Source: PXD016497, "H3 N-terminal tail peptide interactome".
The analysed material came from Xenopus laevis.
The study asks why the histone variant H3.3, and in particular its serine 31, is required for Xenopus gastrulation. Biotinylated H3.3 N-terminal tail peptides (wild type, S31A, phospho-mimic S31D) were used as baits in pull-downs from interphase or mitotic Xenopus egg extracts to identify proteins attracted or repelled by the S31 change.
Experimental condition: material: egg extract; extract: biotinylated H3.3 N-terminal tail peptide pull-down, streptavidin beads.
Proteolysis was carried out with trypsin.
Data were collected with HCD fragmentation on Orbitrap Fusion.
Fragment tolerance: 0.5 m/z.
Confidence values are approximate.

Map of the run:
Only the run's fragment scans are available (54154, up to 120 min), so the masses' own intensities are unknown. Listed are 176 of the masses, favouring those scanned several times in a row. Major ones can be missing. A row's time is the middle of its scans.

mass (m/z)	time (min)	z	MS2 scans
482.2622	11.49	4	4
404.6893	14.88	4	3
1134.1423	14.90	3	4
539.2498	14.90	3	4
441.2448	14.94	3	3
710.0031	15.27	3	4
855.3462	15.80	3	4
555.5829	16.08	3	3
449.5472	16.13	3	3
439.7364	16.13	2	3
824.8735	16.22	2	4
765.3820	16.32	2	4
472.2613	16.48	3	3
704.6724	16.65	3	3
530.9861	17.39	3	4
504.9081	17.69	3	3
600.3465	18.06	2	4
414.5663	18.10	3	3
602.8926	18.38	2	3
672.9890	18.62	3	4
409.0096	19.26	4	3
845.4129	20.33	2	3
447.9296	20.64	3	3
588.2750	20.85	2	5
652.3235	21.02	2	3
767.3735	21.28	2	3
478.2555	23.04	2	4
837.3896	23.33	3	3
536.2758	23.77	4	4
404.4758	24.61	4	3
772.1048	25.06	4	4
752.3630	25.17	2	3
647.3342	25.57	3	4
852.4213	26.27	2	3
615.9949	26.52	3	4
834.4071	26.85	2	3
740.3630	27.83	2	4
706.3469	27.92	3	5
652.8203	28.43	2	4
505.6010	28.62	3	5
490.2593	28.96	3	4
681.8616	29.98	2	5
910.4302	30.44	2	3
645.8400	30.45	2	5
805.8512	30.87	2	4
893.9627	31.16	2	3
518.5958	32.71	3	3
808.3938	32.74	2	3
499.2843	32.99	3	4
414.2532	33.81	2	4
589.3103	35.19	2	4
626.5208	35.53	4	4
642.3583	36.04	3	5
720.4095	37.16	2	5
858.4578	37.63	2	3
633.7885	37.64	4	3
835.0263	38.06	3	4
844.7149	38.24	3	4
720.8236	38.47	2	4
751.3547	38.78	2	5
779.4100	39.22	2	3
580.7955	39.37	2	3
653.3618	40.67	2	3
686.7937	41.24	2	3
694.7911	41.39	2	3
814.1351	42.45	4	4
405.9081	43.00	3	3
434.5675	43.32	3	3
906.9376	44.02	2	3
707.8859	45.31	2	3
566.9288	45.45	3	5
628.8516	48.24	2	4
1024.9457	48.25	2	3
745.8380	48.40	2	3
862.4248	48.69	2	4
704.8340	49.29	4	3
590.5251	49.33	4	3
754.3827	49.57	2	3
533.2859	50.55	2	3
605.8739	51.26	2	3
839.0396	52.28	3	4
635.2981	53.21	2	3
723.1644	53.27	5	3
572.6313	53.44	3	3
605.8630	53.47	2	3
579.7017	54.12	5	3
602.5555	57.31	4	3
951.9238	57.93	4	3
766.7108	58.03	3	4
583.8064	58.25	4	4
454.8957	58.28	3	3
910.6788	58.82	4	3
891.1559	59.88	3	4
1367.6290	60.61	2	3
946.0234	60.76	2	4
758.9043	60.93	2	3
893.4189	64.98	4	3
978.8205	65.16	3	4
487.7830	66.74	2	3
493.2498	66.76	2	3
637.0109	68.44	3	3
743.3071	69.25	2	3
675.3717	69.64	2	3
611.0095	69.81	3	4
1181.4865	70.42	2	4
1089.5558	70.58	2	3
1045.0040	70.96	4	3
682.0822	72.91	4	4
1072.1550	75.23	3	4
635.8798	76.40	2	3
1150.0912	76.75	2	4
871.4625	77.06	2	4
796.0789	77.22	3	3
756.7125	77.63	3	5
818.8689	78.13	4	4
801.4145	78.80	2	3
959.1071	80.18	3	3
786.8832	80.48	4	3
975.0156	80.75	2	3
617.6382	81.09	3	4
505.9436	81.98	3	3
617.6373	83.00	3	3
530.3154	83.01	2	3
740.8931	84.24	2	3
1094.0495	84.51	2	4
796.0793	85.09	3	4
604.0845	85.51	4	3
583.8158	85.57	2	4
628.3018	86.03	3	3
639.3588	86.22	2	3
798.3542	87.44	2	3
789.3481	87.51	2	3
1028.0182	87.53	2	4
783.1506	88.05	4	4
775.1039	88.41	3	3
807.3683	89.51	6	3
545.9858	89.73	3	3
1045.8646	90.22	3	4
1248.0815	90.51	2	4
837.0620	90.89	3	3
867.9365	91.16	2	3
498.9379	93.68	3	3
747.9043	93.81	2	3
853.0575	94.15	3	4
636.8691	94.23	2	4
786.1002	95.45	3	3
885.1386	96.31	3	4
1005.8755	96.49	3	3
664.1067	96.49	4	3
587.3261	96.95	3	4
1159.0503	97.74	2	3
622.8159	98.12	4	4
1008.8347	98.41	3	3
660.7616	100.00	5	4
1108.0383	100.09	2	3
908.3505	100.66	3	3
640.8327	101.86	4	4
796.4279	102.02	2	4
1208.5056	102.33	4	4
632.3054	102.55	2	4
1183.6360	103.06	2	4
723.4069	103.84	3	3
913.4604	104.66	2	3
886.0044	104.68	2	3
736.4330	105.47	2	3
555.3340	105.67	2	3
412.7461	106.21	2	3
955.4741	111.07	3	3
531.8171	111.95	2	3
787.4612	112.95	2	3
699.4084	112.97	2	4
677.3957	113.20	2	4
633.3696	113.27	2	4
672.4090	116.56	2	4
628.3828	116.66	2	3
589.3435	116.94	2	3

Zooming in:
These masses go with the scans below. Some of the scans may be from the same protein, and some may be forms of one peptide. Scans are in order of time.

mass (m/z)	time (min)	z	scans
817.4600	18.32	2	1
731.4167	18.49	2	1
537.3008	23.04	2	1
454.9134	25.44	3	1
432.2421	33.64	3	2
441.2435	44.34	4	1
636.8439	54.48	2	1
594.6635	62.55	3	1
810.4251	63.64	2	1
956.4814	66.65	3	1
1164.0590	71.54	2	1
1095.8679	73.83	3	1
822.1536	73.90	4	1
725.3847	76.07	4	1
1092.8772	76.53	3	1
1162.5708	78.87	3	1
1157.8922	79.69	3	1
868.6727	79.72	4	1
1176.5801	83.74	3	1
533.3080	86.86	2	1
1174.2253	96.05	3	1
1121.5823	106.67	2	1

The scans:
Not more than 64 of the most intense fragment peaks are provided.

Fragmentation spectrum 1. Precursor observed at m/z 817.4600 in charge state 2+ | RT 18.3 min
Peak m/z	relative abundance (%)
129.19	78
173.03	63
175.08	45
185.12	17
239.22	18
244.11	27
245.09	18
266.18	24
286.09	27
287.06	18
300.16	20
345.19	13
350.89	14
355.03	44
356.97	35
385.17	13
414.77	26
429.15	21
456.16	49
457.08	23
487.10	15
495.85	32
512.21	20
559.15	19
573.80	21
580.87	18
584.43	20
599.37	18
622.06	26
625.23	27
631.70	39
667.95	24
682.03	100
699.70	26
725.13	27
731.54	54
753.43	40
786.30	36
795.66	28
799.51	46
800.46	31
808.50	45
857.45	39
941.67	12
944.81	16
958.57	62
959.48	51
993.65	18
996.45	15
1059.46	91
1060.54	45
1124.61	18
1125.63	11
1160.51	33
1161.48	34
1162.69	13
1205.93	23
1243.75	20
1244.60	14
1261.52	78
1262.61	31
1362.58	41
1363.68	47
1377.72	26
Peak identities: 175.08 = y1 +R; 456.16 = y4 +PAL; 584.43 = y5 +K; 786.30 = y7 +TT; 857.45 = y8 +A; 429.15 = y8^2; 958.57 = y9 +T; 1059.46 = y10 +T; 1160.51 = y11 +T; 1261.52 = y12 +T; 631.70 = y12^2; 1362.58 = y13 +T; 682.03 = y13^2; 731.54 = y14^2 +V; 173.03 = b2 +TA; 355.03 = b4-H2O; 244.11 = a3; 345.19 = a4; 580.87 = y11^2 or b12-H2O^2; 808.50 = prec-H2O^2; 1060.54 = y10+i; 1262.61 = y12+i
Putative peptide: TAVTTTTTATTKPALR
How sure: 0.99

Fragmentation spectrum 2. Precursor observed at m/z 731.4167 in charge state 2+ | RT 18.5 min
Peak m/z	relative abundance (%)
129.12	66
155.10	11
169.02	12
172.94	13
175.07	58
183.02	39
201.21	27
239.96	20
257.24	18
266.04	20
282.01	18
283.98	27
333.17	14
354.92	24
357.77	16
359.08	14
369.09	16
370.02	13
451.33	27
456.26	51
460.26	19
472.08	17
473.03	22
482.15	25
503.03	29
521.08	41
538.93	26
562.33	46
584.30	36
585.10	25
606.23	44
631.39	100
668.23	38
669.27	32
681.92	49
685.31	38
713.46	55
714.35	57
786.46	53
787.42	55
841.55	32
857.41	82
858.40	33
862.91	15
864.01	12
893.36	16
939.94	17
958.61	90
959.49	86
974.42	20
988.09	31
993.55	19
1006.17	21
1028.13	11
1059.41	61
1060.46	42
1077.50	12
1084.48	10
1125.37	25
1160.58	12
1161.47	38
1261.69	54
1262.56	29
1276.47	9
Relative to scan 1, this peptide measures about 172.09 Da lighter. Shared peaks include that scan's y7, y8, y9, y10, y11, y12, y12^2 and y13^2.
Peak identities: 175.07 = y1 +R; 359.08 = y3 +AL; 456.26 = y4 +P; 584.30 = y5 +K; 685.31 = y6 +T; 786.46 = y7 +T; 857.41 = y8 +A; 958.61 = y9 +T; 1059.41 = y10 +T; 1160.58 = y11 +T; 1261.69 = y12 +T; 631.39 = y12^2; 681.92 = y13^2 +T; 201.21 = b2 +VT; 183.02 = b2-H2O; 172.94 = a2; 858.40 = y8+i; 1060.46 = y10+i; 1262.56 = y12+i
Putative peptide: VTTTTTATTKPALR
How sure: 0.99

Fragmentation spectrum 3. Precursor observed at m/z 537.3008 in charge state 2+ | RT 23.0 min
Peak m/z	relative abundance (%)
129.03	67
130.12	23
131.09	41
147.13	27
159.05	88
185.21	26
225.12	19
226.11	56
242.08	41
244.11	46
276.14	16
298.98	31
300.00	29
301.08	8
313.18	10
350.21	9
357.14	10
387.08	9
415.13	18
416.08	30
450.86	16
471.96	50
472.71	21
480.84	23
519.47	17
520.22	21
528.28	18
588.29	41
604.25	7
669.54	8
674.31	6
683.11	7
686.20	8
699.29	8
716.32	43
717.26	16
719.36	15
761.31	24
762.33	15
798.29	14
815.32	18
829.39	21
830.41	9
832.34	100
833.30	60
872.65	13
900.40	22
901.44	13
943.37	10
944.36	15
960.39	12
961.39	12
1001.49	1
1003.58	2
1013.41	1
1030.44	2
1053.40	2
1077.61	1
Peak identities: 276.14 = y2 +TR; 761.31 = y6; 832.34 = y7 +A; 960.39 = y8 +K; 480.84 = y8^2; 242.08 = b2 +IK; 313.18 = b3 +A; 669.54 = b6 +IEN; 798.29 = b7 +E; 387.08 = y3-H2O; 815.32 = y7-NH3; 943.37 = y8-NH3; 225.12 = b2-NH3; 528.28 = prec-H2O^2; 762.33 = y6+i; 833.30 = y7+i
Putative peptide: IKAIENETR
How sure: 0.85

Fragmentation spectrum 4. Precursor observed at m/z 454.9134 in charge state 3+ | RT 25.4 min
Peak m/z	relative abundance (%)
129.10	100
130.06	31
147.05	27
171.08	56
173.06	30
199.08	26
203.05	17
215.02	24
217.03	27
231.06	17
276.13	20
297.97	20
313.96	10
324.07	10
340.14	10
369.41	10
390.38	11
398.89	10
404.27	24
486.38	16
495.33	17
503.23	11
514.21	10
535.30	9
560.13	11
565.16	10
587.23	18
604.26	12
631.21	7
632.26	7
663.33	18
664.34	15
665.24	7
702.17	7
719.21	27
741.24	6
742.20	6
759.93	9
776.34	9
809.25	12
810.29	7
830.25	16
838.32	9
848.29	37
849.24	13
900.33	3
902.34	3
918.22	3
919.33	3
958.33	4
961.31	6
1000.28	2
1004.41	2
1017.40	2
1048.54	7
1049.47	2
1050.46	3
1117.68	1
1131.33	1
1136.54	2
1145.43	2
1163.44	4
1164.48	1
Peak identities: 147.05 = y1 +K; 276.13 = y2 +E; 404.27 = y3 +K; 503.23 = y4 +V; 604.26 = y5 +T; 719.21 = y6 +D; 848.29 = y7 +E; 1048.54 = y9 +SI; 1163.44 = y10 +D; 632.26 = y11^2 +V; 199.08 = b2 +VV; 514.21 = b5 +DSI; 958.33 = b9; 129.10 = y1-H2O; 587.23 = y5-NH3; 171.08 = a2; 849.24 = y7+i; 1049.47 = y9+i; 1164.48 = y10+i
Putative peptide: VVDSIEDTVKEK with an M+1 precursor
How sure: 0.99

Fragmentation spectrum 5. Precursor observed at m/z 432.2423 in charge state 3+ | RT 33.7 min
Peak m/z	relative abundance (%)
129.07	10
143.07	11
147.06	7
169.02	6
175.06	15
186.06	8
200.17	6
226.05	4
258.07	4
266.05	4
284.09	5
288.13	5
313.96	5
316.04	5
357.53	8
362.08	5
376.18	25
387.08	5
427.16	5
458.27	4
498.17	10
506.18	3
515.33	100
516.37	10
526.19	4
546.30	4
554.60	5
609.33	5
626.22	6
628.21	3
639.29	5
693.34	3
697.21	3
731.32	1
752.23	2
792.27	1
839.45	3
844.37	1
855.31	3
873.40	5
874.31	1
Peak identities: 147.06 = y1 +K; 284.09 = y2 +H; 143.07 = y2^2; 498.17 = y4 +DV; 626.22 = y5 +Q; 427.16 = b4; 506.18 = b9^2; 129.07 = y1-H2O; 266.05 = y2-H2O
Putative peptide: KLQGELQDVHK
How sure: 0.80

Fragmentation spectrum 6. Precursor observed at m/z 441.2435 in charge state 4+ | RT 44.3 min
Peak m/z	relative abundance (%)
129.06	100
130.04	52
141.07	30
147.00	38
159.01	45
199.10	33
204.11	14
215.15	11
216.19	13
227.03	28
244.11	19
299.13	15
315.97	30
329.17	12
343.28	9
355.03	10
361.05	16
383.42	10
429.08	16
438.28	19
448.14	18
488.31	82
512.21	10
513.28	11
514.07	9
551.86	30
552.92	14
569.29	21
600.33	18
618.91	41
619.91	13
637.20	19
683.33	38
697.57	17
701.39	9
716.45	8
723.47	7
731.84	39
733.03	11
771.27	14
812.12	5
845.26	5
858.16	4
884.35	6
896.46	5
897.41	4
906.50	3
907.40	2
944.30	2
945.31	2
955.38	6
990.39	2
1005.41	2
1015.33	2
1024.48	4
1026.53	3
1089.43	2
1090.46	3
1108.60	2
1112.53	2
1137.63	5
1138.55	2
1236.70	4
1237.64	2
Peak identities: 147.00 = y1 +K; 204.11 = y2 +G; 896.46 = y7; 1024.48 = y8 +K; 1137.63 = y9 +L; 569.29 = y9^2; 1236.70 = y10 +V; 618.91 = y10^2; 683.33 = y11^2 +E; 731.84 = y12^2 +P; 488.31 = y12^3; 199.10 = b4^2; 512.21 = b9^2; 129.06 = y1-H2O; 697.57 = b12-H2O^2; 1138.55 = y9+i; 1237.64 = y10+i
Putative peptide: LADPEVLKRPEYFGK
How sure: 0.99

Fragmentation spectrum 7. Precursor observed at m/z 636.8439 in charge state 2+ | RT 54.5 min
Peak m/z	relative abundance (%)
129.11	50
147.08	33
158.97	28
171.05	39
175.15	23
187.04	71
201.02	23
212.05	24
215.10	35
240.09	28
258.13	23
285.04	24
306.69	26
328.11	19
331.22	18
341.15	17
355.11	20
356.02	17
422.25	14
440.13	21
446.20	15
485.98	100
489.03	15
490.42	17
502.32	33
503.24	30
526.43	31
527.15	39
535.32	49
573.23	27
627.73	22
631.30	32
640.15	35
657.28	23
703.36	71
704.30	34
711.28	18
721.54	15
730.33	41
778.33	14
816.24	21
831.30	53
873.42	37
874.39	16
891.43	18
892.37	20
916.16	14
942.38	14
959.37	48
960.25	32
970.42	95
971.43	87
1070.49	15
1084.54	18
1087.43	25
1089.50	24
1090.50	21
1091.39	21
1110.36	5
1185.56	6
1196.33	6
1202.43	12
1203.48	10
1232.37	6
Peak identities: 147.08 = y1 +K; 331.22 = y3 +IA; 446.20 = y4 +D; 503.24 = y5 +G; 703.36 = y7 +SI; 873.42 = y9 +GI; 970.42 = y10 +P; 485.98 = y10^2; 1084.54 = y11 +N; 1185.56 = y12 +T; 657.28 = b7; 942.38 = b10 +IGD; 129.11 = y1-H2O; 171.05 = b2-H2O; 285.04 = b3-H2O; 440.13 = b5-NH3; 627.73 = prec-H2O^2; 704.30 = y7+i; 874.39 = y9+i
Putative peptide: STNPGISIGDIAK
How sure: 0.99

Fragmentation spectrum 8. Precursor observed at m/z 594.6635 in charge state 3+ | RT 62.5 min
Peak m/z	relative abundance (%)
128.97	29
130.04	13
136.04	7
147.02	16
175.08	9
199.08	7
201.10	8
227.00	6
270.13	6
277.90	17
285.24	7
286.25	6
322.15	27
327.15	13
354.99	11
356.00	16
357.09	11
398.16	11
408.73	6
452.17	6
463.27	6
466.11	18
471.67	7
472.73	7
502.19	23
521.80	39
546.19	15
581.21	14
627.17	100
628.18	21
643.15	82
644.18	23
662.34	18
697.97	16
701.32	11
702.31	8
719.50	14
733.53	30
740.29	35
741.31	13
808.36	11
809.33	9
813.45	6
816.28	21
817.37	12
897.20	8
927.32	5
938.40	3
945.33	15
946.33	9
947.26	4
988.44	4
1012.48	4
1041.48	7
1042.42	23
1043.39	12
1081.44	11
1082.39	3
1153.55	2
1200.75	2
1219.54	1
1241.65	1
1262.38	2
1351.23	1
Peak identities: 175.08 = y1 +R; 502.19 = y4 +DVI; 701.32 = y6 +AK; 816.28 = y7 +D; 408.73 = y7^2; 945.33 = y8 +E; 1042.42 = y9 +P; 521.80 = y9^2; 813.45 = y14^2; 627.17 = b5; 740.29 = b6 +I; 1081.44 = b9 +PED; 466.11 = b12^3 +AKD; 927.32 = y8-H2O; 128.97 = a1; 938.40 = a8; 628.18 = b5+i; 741.31 = b6+i; 817.37 = y7+i; 946.33 = y8+i; 1043.39 = y9+i; 1082.39 = b9+i
Putative peptide: RIELDIPEDAKDVIR
How sure: 0.99

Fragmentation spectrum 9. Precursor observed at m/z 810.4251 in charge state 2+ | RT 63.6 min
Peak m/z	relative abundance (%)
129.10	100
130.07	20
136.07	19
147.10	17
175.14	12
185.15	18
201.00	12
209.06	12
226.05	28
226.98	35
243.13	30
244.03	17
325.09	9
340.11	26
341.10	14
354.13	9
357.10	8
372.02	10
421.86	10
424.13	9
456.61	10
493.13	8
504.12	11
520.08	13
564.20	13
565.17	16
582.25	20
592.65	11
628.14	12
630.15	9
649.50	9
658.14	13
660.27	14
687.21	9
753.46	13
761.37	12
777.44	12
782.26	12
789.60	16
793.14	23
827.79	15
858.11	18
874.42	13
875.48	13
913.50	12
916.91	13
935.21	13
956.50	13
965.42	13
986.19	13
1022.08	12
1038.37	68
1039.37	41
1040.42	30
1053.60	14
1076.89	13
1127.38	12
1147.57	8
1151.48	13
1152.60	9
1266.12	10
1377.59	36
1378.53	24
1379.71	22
Peak identities: 147.10 = y1 +K; 421.86 = y7^2; 1038.37 = y9 +PV; 1151.48 = y10 +I; 1377.59 = y12 +PE; 243.13 = b2 +KN; 340.11 = b3 +P; 582.25 = b5 +EI; 129.10 = y1-H2O; 493.13 = y4-NH3; 226.05 = b2-NH3; 565.17 = b5-NH3; 761.37 = b7-NH3; 874.42 = b8-H2O; 564.20 = b5-H2O or y5-NH3; 1039.37 = y9+i; 1152.60 = y10+i; 1378.53 = y12+i
Putative peptide: KNPEIPVNFAEFSK
How sure: 0.99

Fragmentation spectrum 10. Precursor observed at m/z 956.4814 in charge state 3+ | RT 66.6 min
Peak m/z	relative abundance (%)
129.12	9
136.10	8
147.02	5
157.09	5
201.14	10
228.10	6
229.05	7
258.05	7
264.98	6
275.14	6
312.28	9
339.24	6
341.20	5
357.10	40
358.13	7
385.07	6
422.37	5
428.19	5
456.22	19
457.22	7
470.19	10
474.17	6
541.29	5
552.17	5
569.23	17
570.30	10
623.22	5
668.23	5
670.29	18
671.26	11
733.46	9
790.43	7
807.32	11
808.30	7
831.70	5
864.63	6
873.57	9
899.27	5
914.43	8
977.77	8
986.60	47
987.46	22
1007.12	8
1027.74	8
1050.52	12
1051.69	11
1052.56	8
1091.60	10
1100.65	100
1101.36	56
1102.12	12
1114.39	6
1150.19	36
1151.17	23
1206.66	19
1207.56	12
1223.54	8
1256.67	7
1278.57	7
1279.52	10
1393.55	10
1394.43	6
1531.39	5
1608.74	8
Peak identities: 147.02 = y1 +K; 275.14 = y2 +Q; 474.17 = y4 +AQ; 670.29 = y6 +PV; 807.32 = y7 +H; 1279.52 = y11; 1608.74 = y14 +SEL; 873.57 = y15^2 +H; 986.60 = y17^2 +PE; 1100.65 = y19^2 +PM; 1150.19 = y20^2 +V; 1206.66 = y21^2 +L; 229.05 = b2 +VE; 357.10 = b3 +Q; 456.22 = b4 +V; 569.23 = b5 +L; 668.23 = b6 +V; 733.46 = b19^3; 258.05 = y2-NH3; 385.07 = y3-H2O; 790.43 = y7-NH3; 1091.60 = y19-H2O^2; 552.17 = b5-NH3; 201.14 = a2; 428.19 = a4; 541.29 = a5; 358.13 = b3+i; 808.30 = y7+i
Putative peptide: VEQVLVPMPEHSELEIDDHPVAQQK
How sure: 0.99

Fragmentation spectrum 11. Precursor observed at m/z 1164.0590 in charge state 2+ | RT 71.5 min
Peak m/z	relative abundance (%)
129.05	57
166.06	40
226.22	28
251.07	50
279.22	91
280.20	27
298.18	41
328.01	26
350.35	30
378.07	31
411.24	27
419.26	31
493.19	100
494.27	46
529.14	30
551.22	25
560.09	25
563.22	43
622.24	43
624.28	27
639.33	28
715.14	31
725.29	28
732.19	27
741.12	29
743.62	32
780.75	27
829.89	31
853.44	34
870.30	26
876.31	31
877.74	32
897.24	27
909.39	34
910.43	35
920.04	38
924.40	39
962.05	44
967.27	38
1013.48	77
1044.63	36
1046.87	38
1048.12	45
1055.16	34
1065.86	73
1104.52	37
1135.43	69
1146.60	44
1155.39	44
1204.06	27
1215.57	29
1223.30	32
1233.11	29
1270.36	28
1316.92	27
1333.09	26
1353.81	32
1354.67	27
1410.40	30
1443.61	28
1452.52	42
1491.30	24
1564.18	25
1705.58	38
Peak identities: none
Putative peptide: no reliable match

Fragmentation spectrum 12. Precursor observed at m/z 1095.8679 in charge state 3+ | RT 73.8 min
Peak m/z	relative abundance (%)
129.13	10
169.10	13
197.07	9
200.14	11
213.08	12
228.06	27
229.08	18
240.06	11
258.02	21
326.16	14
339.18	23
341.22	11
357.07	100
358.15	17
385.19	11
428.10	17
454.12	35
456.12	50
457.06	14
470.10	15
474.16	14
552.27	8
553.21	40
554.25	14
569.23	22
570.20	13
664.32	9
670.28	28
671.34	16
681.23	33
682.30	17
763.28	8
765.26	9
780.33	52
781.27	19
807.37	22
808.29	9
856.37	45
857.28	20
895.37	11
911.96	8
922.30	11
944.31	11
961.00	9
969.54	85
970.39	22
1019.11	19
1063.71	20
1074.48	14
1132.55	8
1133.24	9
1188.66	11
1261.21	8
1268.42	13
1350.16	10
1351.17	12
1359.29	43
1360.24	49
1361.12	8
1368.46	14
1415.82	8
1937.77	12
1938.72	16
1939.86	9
Peak identities: 474.16 = y4; 670.28 = y6 +PV; 807.37 = y7 +H; 922.30 = y8 +D; 856.37 = y15^2; 1937.77 = y17 +PE; 969.54 = y17^2; 1019.11 = y18^2 +V; 1132.55 = y20^2 +VQ; 1261.21 = y22^2 +EQ; 1359.29 = y24^2 +PV; 1415.82 = y25^2 +L; 357.07 = b3 +VEQ; 456.12 = b4 +V; 569.23 = b5 +L; 765.26 = b7 +PV; 258.02 = y2-NH3; 385.19 = y3-H2O; 911.96 = y16-H2O^2; 1350.16 = y24-H2O^2; 339.18 = b3-H2O; 552.27 = b5-NH3; 944.31 = b17^2 or y25^3; 358.15 = b3+i; 457.06 = b4+i; 671.34 = y6+i; 808.29 = y7+i; 1938.72 = y17+i
Putative peptide: VEQVLPVEQVQVPEPESSEMEDHPVAQQK
How sure: 0.99

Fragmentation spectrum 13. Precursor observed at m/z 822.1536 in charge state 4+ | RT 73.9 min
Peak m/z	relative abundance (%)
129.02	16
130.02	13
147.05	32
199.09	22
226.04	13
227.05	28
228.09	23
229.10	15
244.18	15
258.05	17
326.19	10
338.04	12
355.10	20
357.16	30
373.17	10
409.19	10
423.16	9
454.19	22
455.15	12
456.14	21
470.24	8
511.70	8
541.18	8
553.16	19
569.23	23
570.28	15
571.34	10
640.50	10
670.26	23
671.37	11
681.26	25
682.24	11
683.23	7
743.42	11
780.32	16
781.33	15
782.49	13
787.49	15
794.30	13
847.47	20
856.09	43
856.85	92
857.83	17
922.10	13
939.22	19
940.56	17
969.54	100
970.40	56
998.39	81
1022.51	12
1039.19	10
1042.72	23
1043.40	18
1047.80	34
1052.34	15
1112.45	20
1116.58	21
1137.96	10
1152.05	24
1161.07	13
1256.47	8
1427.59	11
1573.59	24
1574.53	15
The same neutral mass as scan 12, at another charge and at about the same time. Recurring here: scan 12's b3, b4, b5, y6, y15^2 and y17^2.
Peak identities: 147.05 = y1 +K; 670.26 = y6; 743.42 = y13^2; 856.85 = y15^2 +PE; 969.54 = y17^2 +PE; 357.16 = b3 +VEQ; 456.14 = b4 +V; 569.23 = b5 +L; 1022.51 = b9; 511.70 = b9^2; 1052.34 = b19^2; 129.02 = y1-H2O; 258.05 = y2-NH3; 847.47 = y15-H2O^2; 1043.40 = b19-H2O^2; 671.37 = y6+i
Putative peptide: VEQVLPVEQVQVPEPESSEMEDHPVAQQK
How sure: 0.90

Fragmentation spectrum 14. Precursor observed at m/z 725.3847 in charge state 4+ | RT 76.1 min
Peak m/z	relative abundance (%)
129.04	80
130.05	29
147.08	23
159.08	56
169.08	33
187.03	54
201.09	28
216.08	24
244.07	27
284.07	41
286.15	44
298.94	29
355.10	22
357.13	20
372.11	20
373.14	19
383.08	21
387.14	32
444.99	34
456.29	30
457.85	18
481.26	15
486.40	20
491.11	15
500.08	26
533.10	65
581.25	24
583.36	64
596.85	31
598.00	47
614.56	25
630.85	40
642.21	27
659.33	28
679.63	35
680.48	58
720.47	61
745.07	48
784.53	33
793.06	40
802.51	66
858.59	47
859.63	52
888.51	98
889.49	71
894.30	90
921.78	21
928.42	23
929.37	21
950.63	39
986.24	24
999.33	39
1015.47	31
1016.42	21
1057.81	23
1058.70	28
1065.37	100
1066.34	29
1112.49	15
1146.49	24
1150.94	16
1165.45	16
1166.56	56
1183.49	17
Peak identities: 486.40 = y4; 583.36 = y5 +P; 720.47 = y6 +H; 888.51 = y8 +PA; 444.99 = y8^2; 630.85 = y11^2 +DEK; 680.48 = y12^2 +V; 745.07 = y13^2 +E; 858.59 = y15^2 +LN; 894.30 = y16^2 +A; 950.63 = y17^2 +L; 986.24 = y18^2 +A; 1150.94 = y21^2 +WSG; 169.08 = b2 +PA; 284.07 = b3 +D; 383.08 = b4 +V; 928.42 = b9; 999.33 = b10 +A; 1112.49 = b11 +L; 1183.49 = b12 +A; 581.25 = b6-NH3; 1165.45 = b12-H2O; 1166.56 = b12-NH3; 159.08 = imm. W; 889.49 = y8+i
Putative peptide: PADVSQWSGALALNEVDEKPAHPLVVR
How sure: 0.99

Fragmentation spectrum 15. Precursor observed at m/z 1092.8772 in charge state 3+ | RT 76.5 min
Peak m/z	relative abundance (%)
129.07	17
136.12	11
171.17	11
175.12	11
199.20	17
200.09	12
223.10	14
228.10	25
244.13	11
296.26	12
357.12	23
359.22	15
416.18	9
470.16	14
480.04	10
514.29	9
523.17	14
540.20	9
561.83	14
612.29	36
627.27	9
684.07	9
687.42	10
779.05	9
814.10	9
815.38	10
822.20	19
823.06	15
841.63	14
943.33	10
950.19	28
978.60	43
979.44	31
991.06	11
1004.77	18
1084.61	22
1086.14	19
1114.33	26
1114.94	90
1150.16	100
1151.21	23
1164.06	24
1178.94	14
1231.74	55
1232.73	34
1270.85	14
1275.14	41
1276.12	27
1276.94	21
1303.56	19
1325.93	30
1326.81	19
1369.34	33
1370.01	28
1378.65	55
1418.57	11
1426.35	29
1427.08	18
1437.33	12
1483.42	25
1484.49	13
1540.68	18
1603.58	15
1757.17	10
Peak identities: 175.12 = y1 +R; 359.22 = y3 +AL; 561.83 = y9^2; 612.29 = y10^2 +T; 779.05 = y13^2 +AYV; 950.19 = y17^2; 1086.14 = y20^2 +SQG; 1114.94 = y21^2 +G; 1150.16 = y22^2 +A; 1231.74 = y23^2 +Y; 1275.14 = y24^2 +S; 1325.93 = y25^2 +T; 1369.34 = y26^2 +S; 1426.35 = y27^2 +N; 1483.42 = y28^2 +N; 199.20 = b2 +VV; 540.20 = b5 +INN; 627.27 = b6 +S; 815.38 = b8 +TS; 1378.65 = b14; 1303.56 = b13-H2O; 171.17 = a2; 978.60 = y18^2 or b9; 136.12 = imm. Y
Putative peptide: VVINNSTSYAGSQGPSASAYVTYIRSEDALR
How sure: 0.99

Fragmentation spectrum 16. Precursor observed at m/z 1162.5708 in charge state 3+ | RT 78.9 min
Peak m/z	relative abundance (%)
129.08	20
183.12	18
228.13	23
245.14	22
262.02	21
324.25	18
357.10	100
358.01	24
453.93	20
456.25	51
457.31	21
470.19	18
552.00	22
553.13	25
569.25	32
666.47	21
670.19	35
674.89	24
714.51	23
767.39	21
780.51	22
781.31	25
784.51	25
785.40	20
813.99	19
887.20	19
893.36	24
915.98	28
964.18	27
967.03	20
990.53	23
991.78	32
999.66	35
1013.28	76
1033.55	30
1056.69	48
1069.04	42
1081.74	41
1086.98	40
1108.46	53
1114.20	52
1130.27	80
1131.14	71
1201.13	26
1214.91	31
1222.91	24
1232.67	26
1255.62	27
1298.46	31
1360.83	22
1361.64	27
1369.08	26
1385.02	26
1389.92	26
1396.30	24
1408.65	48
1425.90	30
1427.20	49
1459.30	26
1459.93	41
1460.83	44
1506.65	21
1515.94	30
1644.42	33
Peak identities: 670.19 = y6; 784.51 = y7 +N; 1460.83 = y13; 1069.04 = y19^2; 1360.83 = y24^2; 357.10 = b3 +VEQ; 456.25 = b4 +V; 569.25 = b5 +L; 1013.28 = b18^2; 1408.65 = b25^2; 129.08 = y1-H2O; 767.39 = y7-NH3; 666.47 = b6 or y12^2; 358.01 = b3+i; 457.31 = b4+i
Putative peptide: VEQVLPVEQVQVPEPEHSELGM(+15.99)DDNPVAQQK with an M+1 precursor
How sure: 0.85

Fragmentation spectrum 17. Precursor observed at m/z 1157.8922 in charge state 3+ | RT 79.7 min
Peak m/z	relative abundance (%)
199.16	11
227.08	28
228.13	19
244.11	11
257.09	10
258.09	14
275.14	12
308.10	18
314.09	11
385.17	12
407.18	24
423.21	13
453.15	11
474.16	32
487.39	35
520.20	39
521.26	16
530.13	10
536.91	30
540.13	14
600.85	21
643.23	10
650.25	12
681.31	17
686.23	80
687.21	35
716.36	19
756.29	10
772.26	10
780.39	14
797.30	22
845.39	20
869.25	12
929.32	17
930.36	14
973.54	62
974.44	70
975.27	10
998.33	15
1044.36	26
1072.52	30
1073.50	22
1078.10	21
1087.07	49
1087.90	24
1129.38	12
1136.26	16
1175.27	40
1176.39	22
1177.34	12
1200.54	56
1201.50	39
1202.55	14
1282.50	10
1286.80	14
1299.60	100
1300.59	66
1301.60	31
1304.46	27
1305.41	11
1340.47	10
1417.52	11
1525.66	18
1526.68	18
Peak identities: 275.14 = y2 +QK; 474.16 = y4 +AQ; 686.23 = y6 +PD; 929.32 = y8 +DQ; 1044.36 = y9 +D; 1175.27 = y10 +M; 1304.46 = y11 +E; 1417.52 = y12 +L; 1087.07 = y19^2; 1136.26 = y20^2 +V; 308.10 = b3 +VAH; 407.18 = b4 +V; 520.20 = b5 +L; 716.36 = b7 +PV; 845.39 = b8 +E; 423.21 = b8^2; 973.54 = b9 +Q; 487.39 = b9^2; 1072.52 = b10 +V; 536.91 = b10^2; 600.85 = b11^2 +Q; 1299.60 = b12 +V; 650.25 = b12^2; 1525.66 = b14 +PE; 257.09 = y2-H2O; 258.09 = y2-NH3; 385.17 = y3-H2O; 797.30 = y7-NH3; 1200.54 = b11 or y21^2; 521.26 = b5+i; 687.21 = y6+i; 1073.50 = b10+i; 1176.39 = y10+i; 1300.59 = b12+i; 1305.41 = y11+i; 1526.68 = b14+i
Putative peptide: VAHVLPVEQVQVPEPESSELEMDDQPDAQQK
How sure: 0.99

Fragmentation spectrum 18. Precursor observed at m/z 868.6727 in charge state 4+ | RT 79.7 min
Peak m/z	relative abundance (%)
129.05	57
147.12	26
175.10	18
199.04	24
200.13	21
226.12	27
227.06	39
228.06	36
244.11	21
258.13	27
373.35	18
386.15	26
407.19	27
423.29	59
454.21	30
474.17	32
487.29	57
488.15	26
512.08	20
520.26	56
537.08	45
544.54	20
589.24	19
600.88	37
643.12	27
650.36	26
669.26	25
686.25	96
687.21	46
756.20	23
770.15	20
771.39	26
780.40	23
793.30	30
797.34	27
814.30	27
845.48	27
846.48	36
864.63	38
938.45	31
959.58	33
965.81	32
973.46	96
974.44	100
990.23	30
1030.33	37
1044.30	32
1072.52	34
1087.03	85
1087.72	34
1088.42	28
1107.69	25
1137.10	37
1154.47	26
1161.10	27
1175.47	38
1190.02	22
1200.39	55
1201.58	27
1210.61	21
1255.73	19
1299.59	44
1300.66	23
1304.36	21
Same neutral mass as scan 17, at another charge and at about the same time. Shared peaks include that scan's b12, b12^2, y4, y6, y9, y10, y11 and y19^2.
Peak identities: 147.12 = y1 +K; 474.17 = y4 +AQQ; 589.24 = y5 +D; 686.25 = y6 +P; 814.30 = y7 +Q; 1044.30 = y9 +DD; 1175.47 = y10 +M; 1304.36 = y11 +E; 1087.03 = y19^2; 1200.39 = y21^2 +QV; 407.19 = b4; 520.26 = b5 +L; 845.48 = b8 +PVE; 423.29 = b8^2; 973.46 = b9 +Q; 487.29 = b9^2; 1072.52 = b10 +V; 537.08 = b10^2; 600.88 = b11^2 +Q; 1299.59 = b12 +V; 650.36 = b12^2; 129.05 = y1-H2O; 258.13 = y2-NH3; 386.15 = y3-NH3; 669.26 = y6-NH3; 797.34 = y7-NH3; 687.21 = y6+i; 1300.66 = b12+i
Putative peptide: VAHVLPVEQVQVPEPESSELEMDDQPDAQQK
How sure: 0.99

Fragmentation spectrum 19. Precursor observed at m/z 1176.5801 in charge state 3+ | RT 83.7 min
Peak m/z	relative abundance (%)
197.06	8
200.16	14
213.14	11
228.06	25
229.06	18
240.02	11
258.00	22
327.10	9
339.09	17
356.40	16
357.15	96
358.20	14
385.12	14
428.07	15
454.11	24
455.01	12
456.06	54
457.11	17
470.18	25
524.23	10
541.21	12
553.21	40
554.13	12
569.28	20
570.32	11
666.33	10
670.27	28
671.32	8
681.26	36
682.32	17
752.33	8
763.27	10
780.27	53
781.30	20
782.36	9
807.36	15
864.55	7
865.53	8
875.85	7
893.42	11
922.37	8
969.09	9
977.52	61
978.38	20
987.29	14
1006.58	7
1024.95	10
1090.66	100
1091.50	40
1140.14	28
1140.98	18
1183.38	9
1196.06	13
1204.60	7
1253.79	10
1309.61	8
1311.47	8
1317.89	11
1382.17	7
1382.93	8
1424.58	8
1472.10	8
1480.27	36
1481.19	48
Peak identities: 670.27 = y6; 807.36 = y7 +H; 922.37 = y8 +D; 1311.47 = y11 +EME; 1424.58 = y12 +L; 864.55 = y15^2 +SSE; 977.52 = y17^2 +PE; 1090.66 = y19^2 +PE; 1140.14 = y20^2 +V; 1253.79 = y22^2 +VQ; 1317.89 = y23^2 +Q; 1382.17 = y24^2 +E; 1480.27 = y26^2 +PV; 1024.95 = y27^3 +L; 357.15 = b3 +VEQ; 569.28 = b5 +VL; 666.33 = b6 +P; 258.00 = y2-NH3; 385.12 = y3-H2O; 339.09 = b3-H2O; 456.06 = b4 or y4-H2O; 358.20 = b3+i; 671.32 = y6+i
Putative peptide: VEQVLPVEQVQVPEPESSELEMEDHPVAQQK
How sure: 0.99

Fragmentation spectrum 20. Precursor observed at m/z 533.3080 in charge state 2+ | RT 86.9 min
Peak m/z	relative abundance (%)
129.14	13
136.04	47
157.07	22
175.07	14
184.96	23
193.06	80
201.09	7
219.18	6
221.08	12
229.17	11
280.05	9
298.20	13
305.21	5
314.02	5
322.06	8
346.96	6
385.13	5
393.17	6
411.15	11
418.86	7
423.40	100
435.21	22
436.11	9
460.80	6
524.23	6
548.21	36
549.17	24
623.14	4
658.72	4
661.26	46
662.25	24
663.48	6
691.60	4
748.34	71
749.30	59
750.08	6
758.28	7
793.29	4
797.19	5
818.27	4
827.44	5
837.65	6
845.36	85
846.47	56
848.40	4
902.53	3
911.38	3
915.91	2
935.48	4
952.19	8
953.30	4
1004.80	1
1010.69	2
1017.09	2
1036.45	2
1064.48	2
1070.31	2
Peak identities: 175.07 = y1 +R; 322.06 = y2 +F; 435.21 = y3 +L; 548.21 = y4 +L; 661.26 = y5 +L; 748.34 = y6 +S; 845.36 = y7 +P; 423.40 = y7^2; 221.08 = b2 +GY; 157.07 = y1-H2O; 827.44 = y7-H2O; 193.06 = a2; 524.23 = prec-H2O^2; 136.04 = imm. Y; 436.11 = y3+i; 662.25 = y5+i; 846.47 = y7+i
Putative peptide: GYPSLLLFR
How sure: 0.99

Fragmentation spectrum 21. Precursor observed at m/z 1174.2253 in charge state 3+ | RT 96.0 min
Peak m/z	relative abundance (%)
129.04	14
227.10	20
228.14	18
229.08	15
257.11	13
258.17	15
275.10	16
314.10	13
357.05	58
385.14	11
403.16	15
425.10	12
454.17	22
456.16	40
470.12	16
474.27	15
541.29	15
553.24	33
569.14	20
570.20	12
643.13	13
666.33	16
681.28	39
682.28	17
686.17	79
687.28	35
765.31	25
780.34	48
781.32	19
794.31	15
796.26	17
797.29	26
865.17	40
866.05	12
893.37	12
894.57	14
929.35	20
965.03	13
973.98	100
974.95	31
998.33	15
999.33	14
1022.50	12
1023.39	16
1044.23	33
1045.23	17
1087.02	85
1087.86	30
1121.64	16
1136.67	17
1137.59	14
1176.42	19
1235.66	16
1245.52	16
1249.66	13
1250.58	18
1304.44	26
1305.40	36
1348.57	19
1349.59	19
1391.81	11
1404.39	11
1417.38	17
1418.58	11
Peak identities: 275.10 = y2 +QK; 403.16 = y3 +Q; 474.27 = y4 +A; 686.17 = y6 +PD; 929.35 = y8 +DQ; 1044.23 = y9 +D; 1304.44 = y11 +EM; 1417.38 = y12 +L; 973.98 = y17^2; 1087.02 = y19^2 +PE; 1136.67 = y20^2 +V; 357.05 = b3 +VEQ; 456.16 = b4 +V; 569.14 = b5 +L; 666.33 = b6 +P; 765.31 = b7 +V; 1022.50 = b9 +EQ; 1121.64 = b10 +V; 1348.57 = b12 +QV; 257.11 = y2-H2O; 385.14 = y3-H2O; 796.26 = y7-H2O; 797.29 = y7-NH3; 1249.66 = b11 or y22^2; 687.28 = y6+i; 1045.23 = y9+i; 1349.59 = b12+i; 1418.58 = y12+i
Putative peptide: VEQVLPVEQVQVPEPESSELEMDDQPDAQQK
How sure: 0.99

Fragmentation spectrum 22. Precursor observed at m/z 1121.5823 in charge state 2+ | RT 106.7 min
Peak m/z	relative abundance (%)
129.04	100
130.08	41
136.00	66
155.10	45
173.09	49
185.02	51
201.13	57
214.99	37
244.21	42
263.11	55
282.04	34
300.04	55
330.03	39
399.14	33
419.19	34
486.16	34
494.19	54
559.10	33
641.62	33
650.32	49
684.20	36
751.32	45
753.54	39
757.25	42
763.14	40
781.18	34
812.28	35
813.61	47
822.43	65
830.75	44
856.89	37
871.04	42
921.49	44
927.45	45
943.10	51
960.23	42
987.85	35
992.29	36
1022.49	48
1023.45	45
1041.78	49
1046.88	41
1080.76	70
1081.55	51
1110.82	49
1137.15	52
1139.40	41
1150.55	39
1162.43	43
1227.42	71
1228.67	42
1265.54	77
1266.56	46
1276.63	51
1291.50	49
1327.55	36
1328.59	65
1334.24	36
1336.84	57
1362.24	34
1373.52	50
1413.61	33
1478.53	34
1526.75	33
Peak identities: 494.19 = y4; 650.32 = y6 +GV; 751.32 = y7 +T; 822.43 = y8 +A; 921.49 = y9 +V; 1022.49 = y10 +T; 1150.55 = y11 +Q; 1265.54 = y12 +D; 1526.75 = y14 +NF; 300.04 = b3 +VLS; 129.04 = y1-H2O; 812.28 = b8-H2O; 185.02 = a2; 1266.56 = y12+i
Putative peptide: VLSLSESNFDQTVATGVSFIK
How sure: 0.99

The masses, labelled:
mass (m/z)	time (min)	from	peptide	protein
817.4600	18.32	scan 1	TAVTTTTTATTKPALR	dlgap5.L
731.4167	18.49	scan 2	VTTTTTATTKPALR	dlgap5.L
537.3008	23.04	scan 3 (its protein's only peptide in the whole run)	IKAIENETR	slc9a3r2.L (rests on one peptide)
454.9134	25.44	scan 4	VVDSIEDTVKEK with an M+1 precursor	farsa-a
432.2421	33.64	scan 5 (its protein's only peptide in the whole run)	KLQGELQDVHK (uncertain)	Polyamine-modulated factor 1-binding protein 1 isoform X1 (A0A1L8FZ97), if the peptide is right (rests on one peptide)
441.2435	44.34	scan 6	LADPEVLKRPEYFGK	cnot4.S
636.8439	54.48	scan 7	STNPGISIGDIAK	hmgb3.S
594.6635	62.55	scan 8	RIELDIPEDAKDVIR	dlgap5.L
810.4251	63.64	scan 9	KNPEIPVNFAEFSK	hmgb3.S
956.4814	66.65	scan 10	VEQVLVPMPEHSELEIDDHPVAQQK	dlgap5.L
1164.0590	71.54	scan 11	unassigned	-
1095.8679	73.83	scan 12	VEQVLPVEQVQVPEPESSEMEDHPVAQQK	dlgap5.L
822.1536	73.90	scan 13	VEQVLPVEQVQVPEPESSEMEDHPVAQQK	dlgap5.L
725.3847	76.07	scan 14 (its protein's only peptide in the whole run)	PADVSQWSGALALNEVDEKPAHPLVVR	pebp1.2.S (rests on one peptide)
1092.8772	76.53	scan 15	VVINNSTSYAGSQGPSASAYVTYIRSEDALR	cnot4.S
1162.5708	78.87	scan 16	VEQVLPVEQVQVPEPEHSELGM(+15.99)DDNPVAQQK with an M+1 precursor	dlgap5.L
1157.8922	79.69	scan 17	VAHVLPVEQVQVPEPESSELEMDDQPDAQQK	dlgap5.L
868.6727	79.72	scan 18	VAHVLPVEQVQVPEPESSELEMDDQPDAQQK	dlgap5.L
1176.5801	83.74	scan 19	VEQVLPVEQVQVPEPESSELEMEDHPVAQQK	dlgap5.L
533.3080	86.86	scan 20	GYPSLLLFR	txndc5.L
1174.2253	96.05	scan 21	VEQVLPVEQVQVPEPESSELEMDDQPDAQQK	dlgap5.L
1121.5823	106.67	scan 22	VLSLSESNFDQTVATGVSFIK	txndc5.L

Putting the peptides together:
- Scans 1, 2, 8, 10, 12, 13, 16, 17, 18, 19 and 21: 9 peptides of Uncharacterized protein LOC735156 isoform X1 (dlgap5.L, A0A8J1LF02). These scans cover residues 218-233, 440-464, 521-551, 677-707, 739-769, 925-953, 985-1015 and 1214-1228 of its 1599 residues.
- Scans 6 and 15: 2 peptides of CCR4-NOT transcription complex subunit 4 (cnot4.S, A0A8J0UT08). These scans cover residues 120-134 and 141-171 of its 784 residues.
- Scans 7 and 9: 2 peptides of High mobility group protein B3 (hmgb3.S, A0A8J1LM83). These scans cover residues 43-56 and 126-138 of its 214 residues.
- Scans 20 and 22: 2 peptides of Thioredoxin domain-containing protein 5 (txndc5.L, Q7ZX44). These scans cover residues 295-315 and 366-374 of its 403 residues.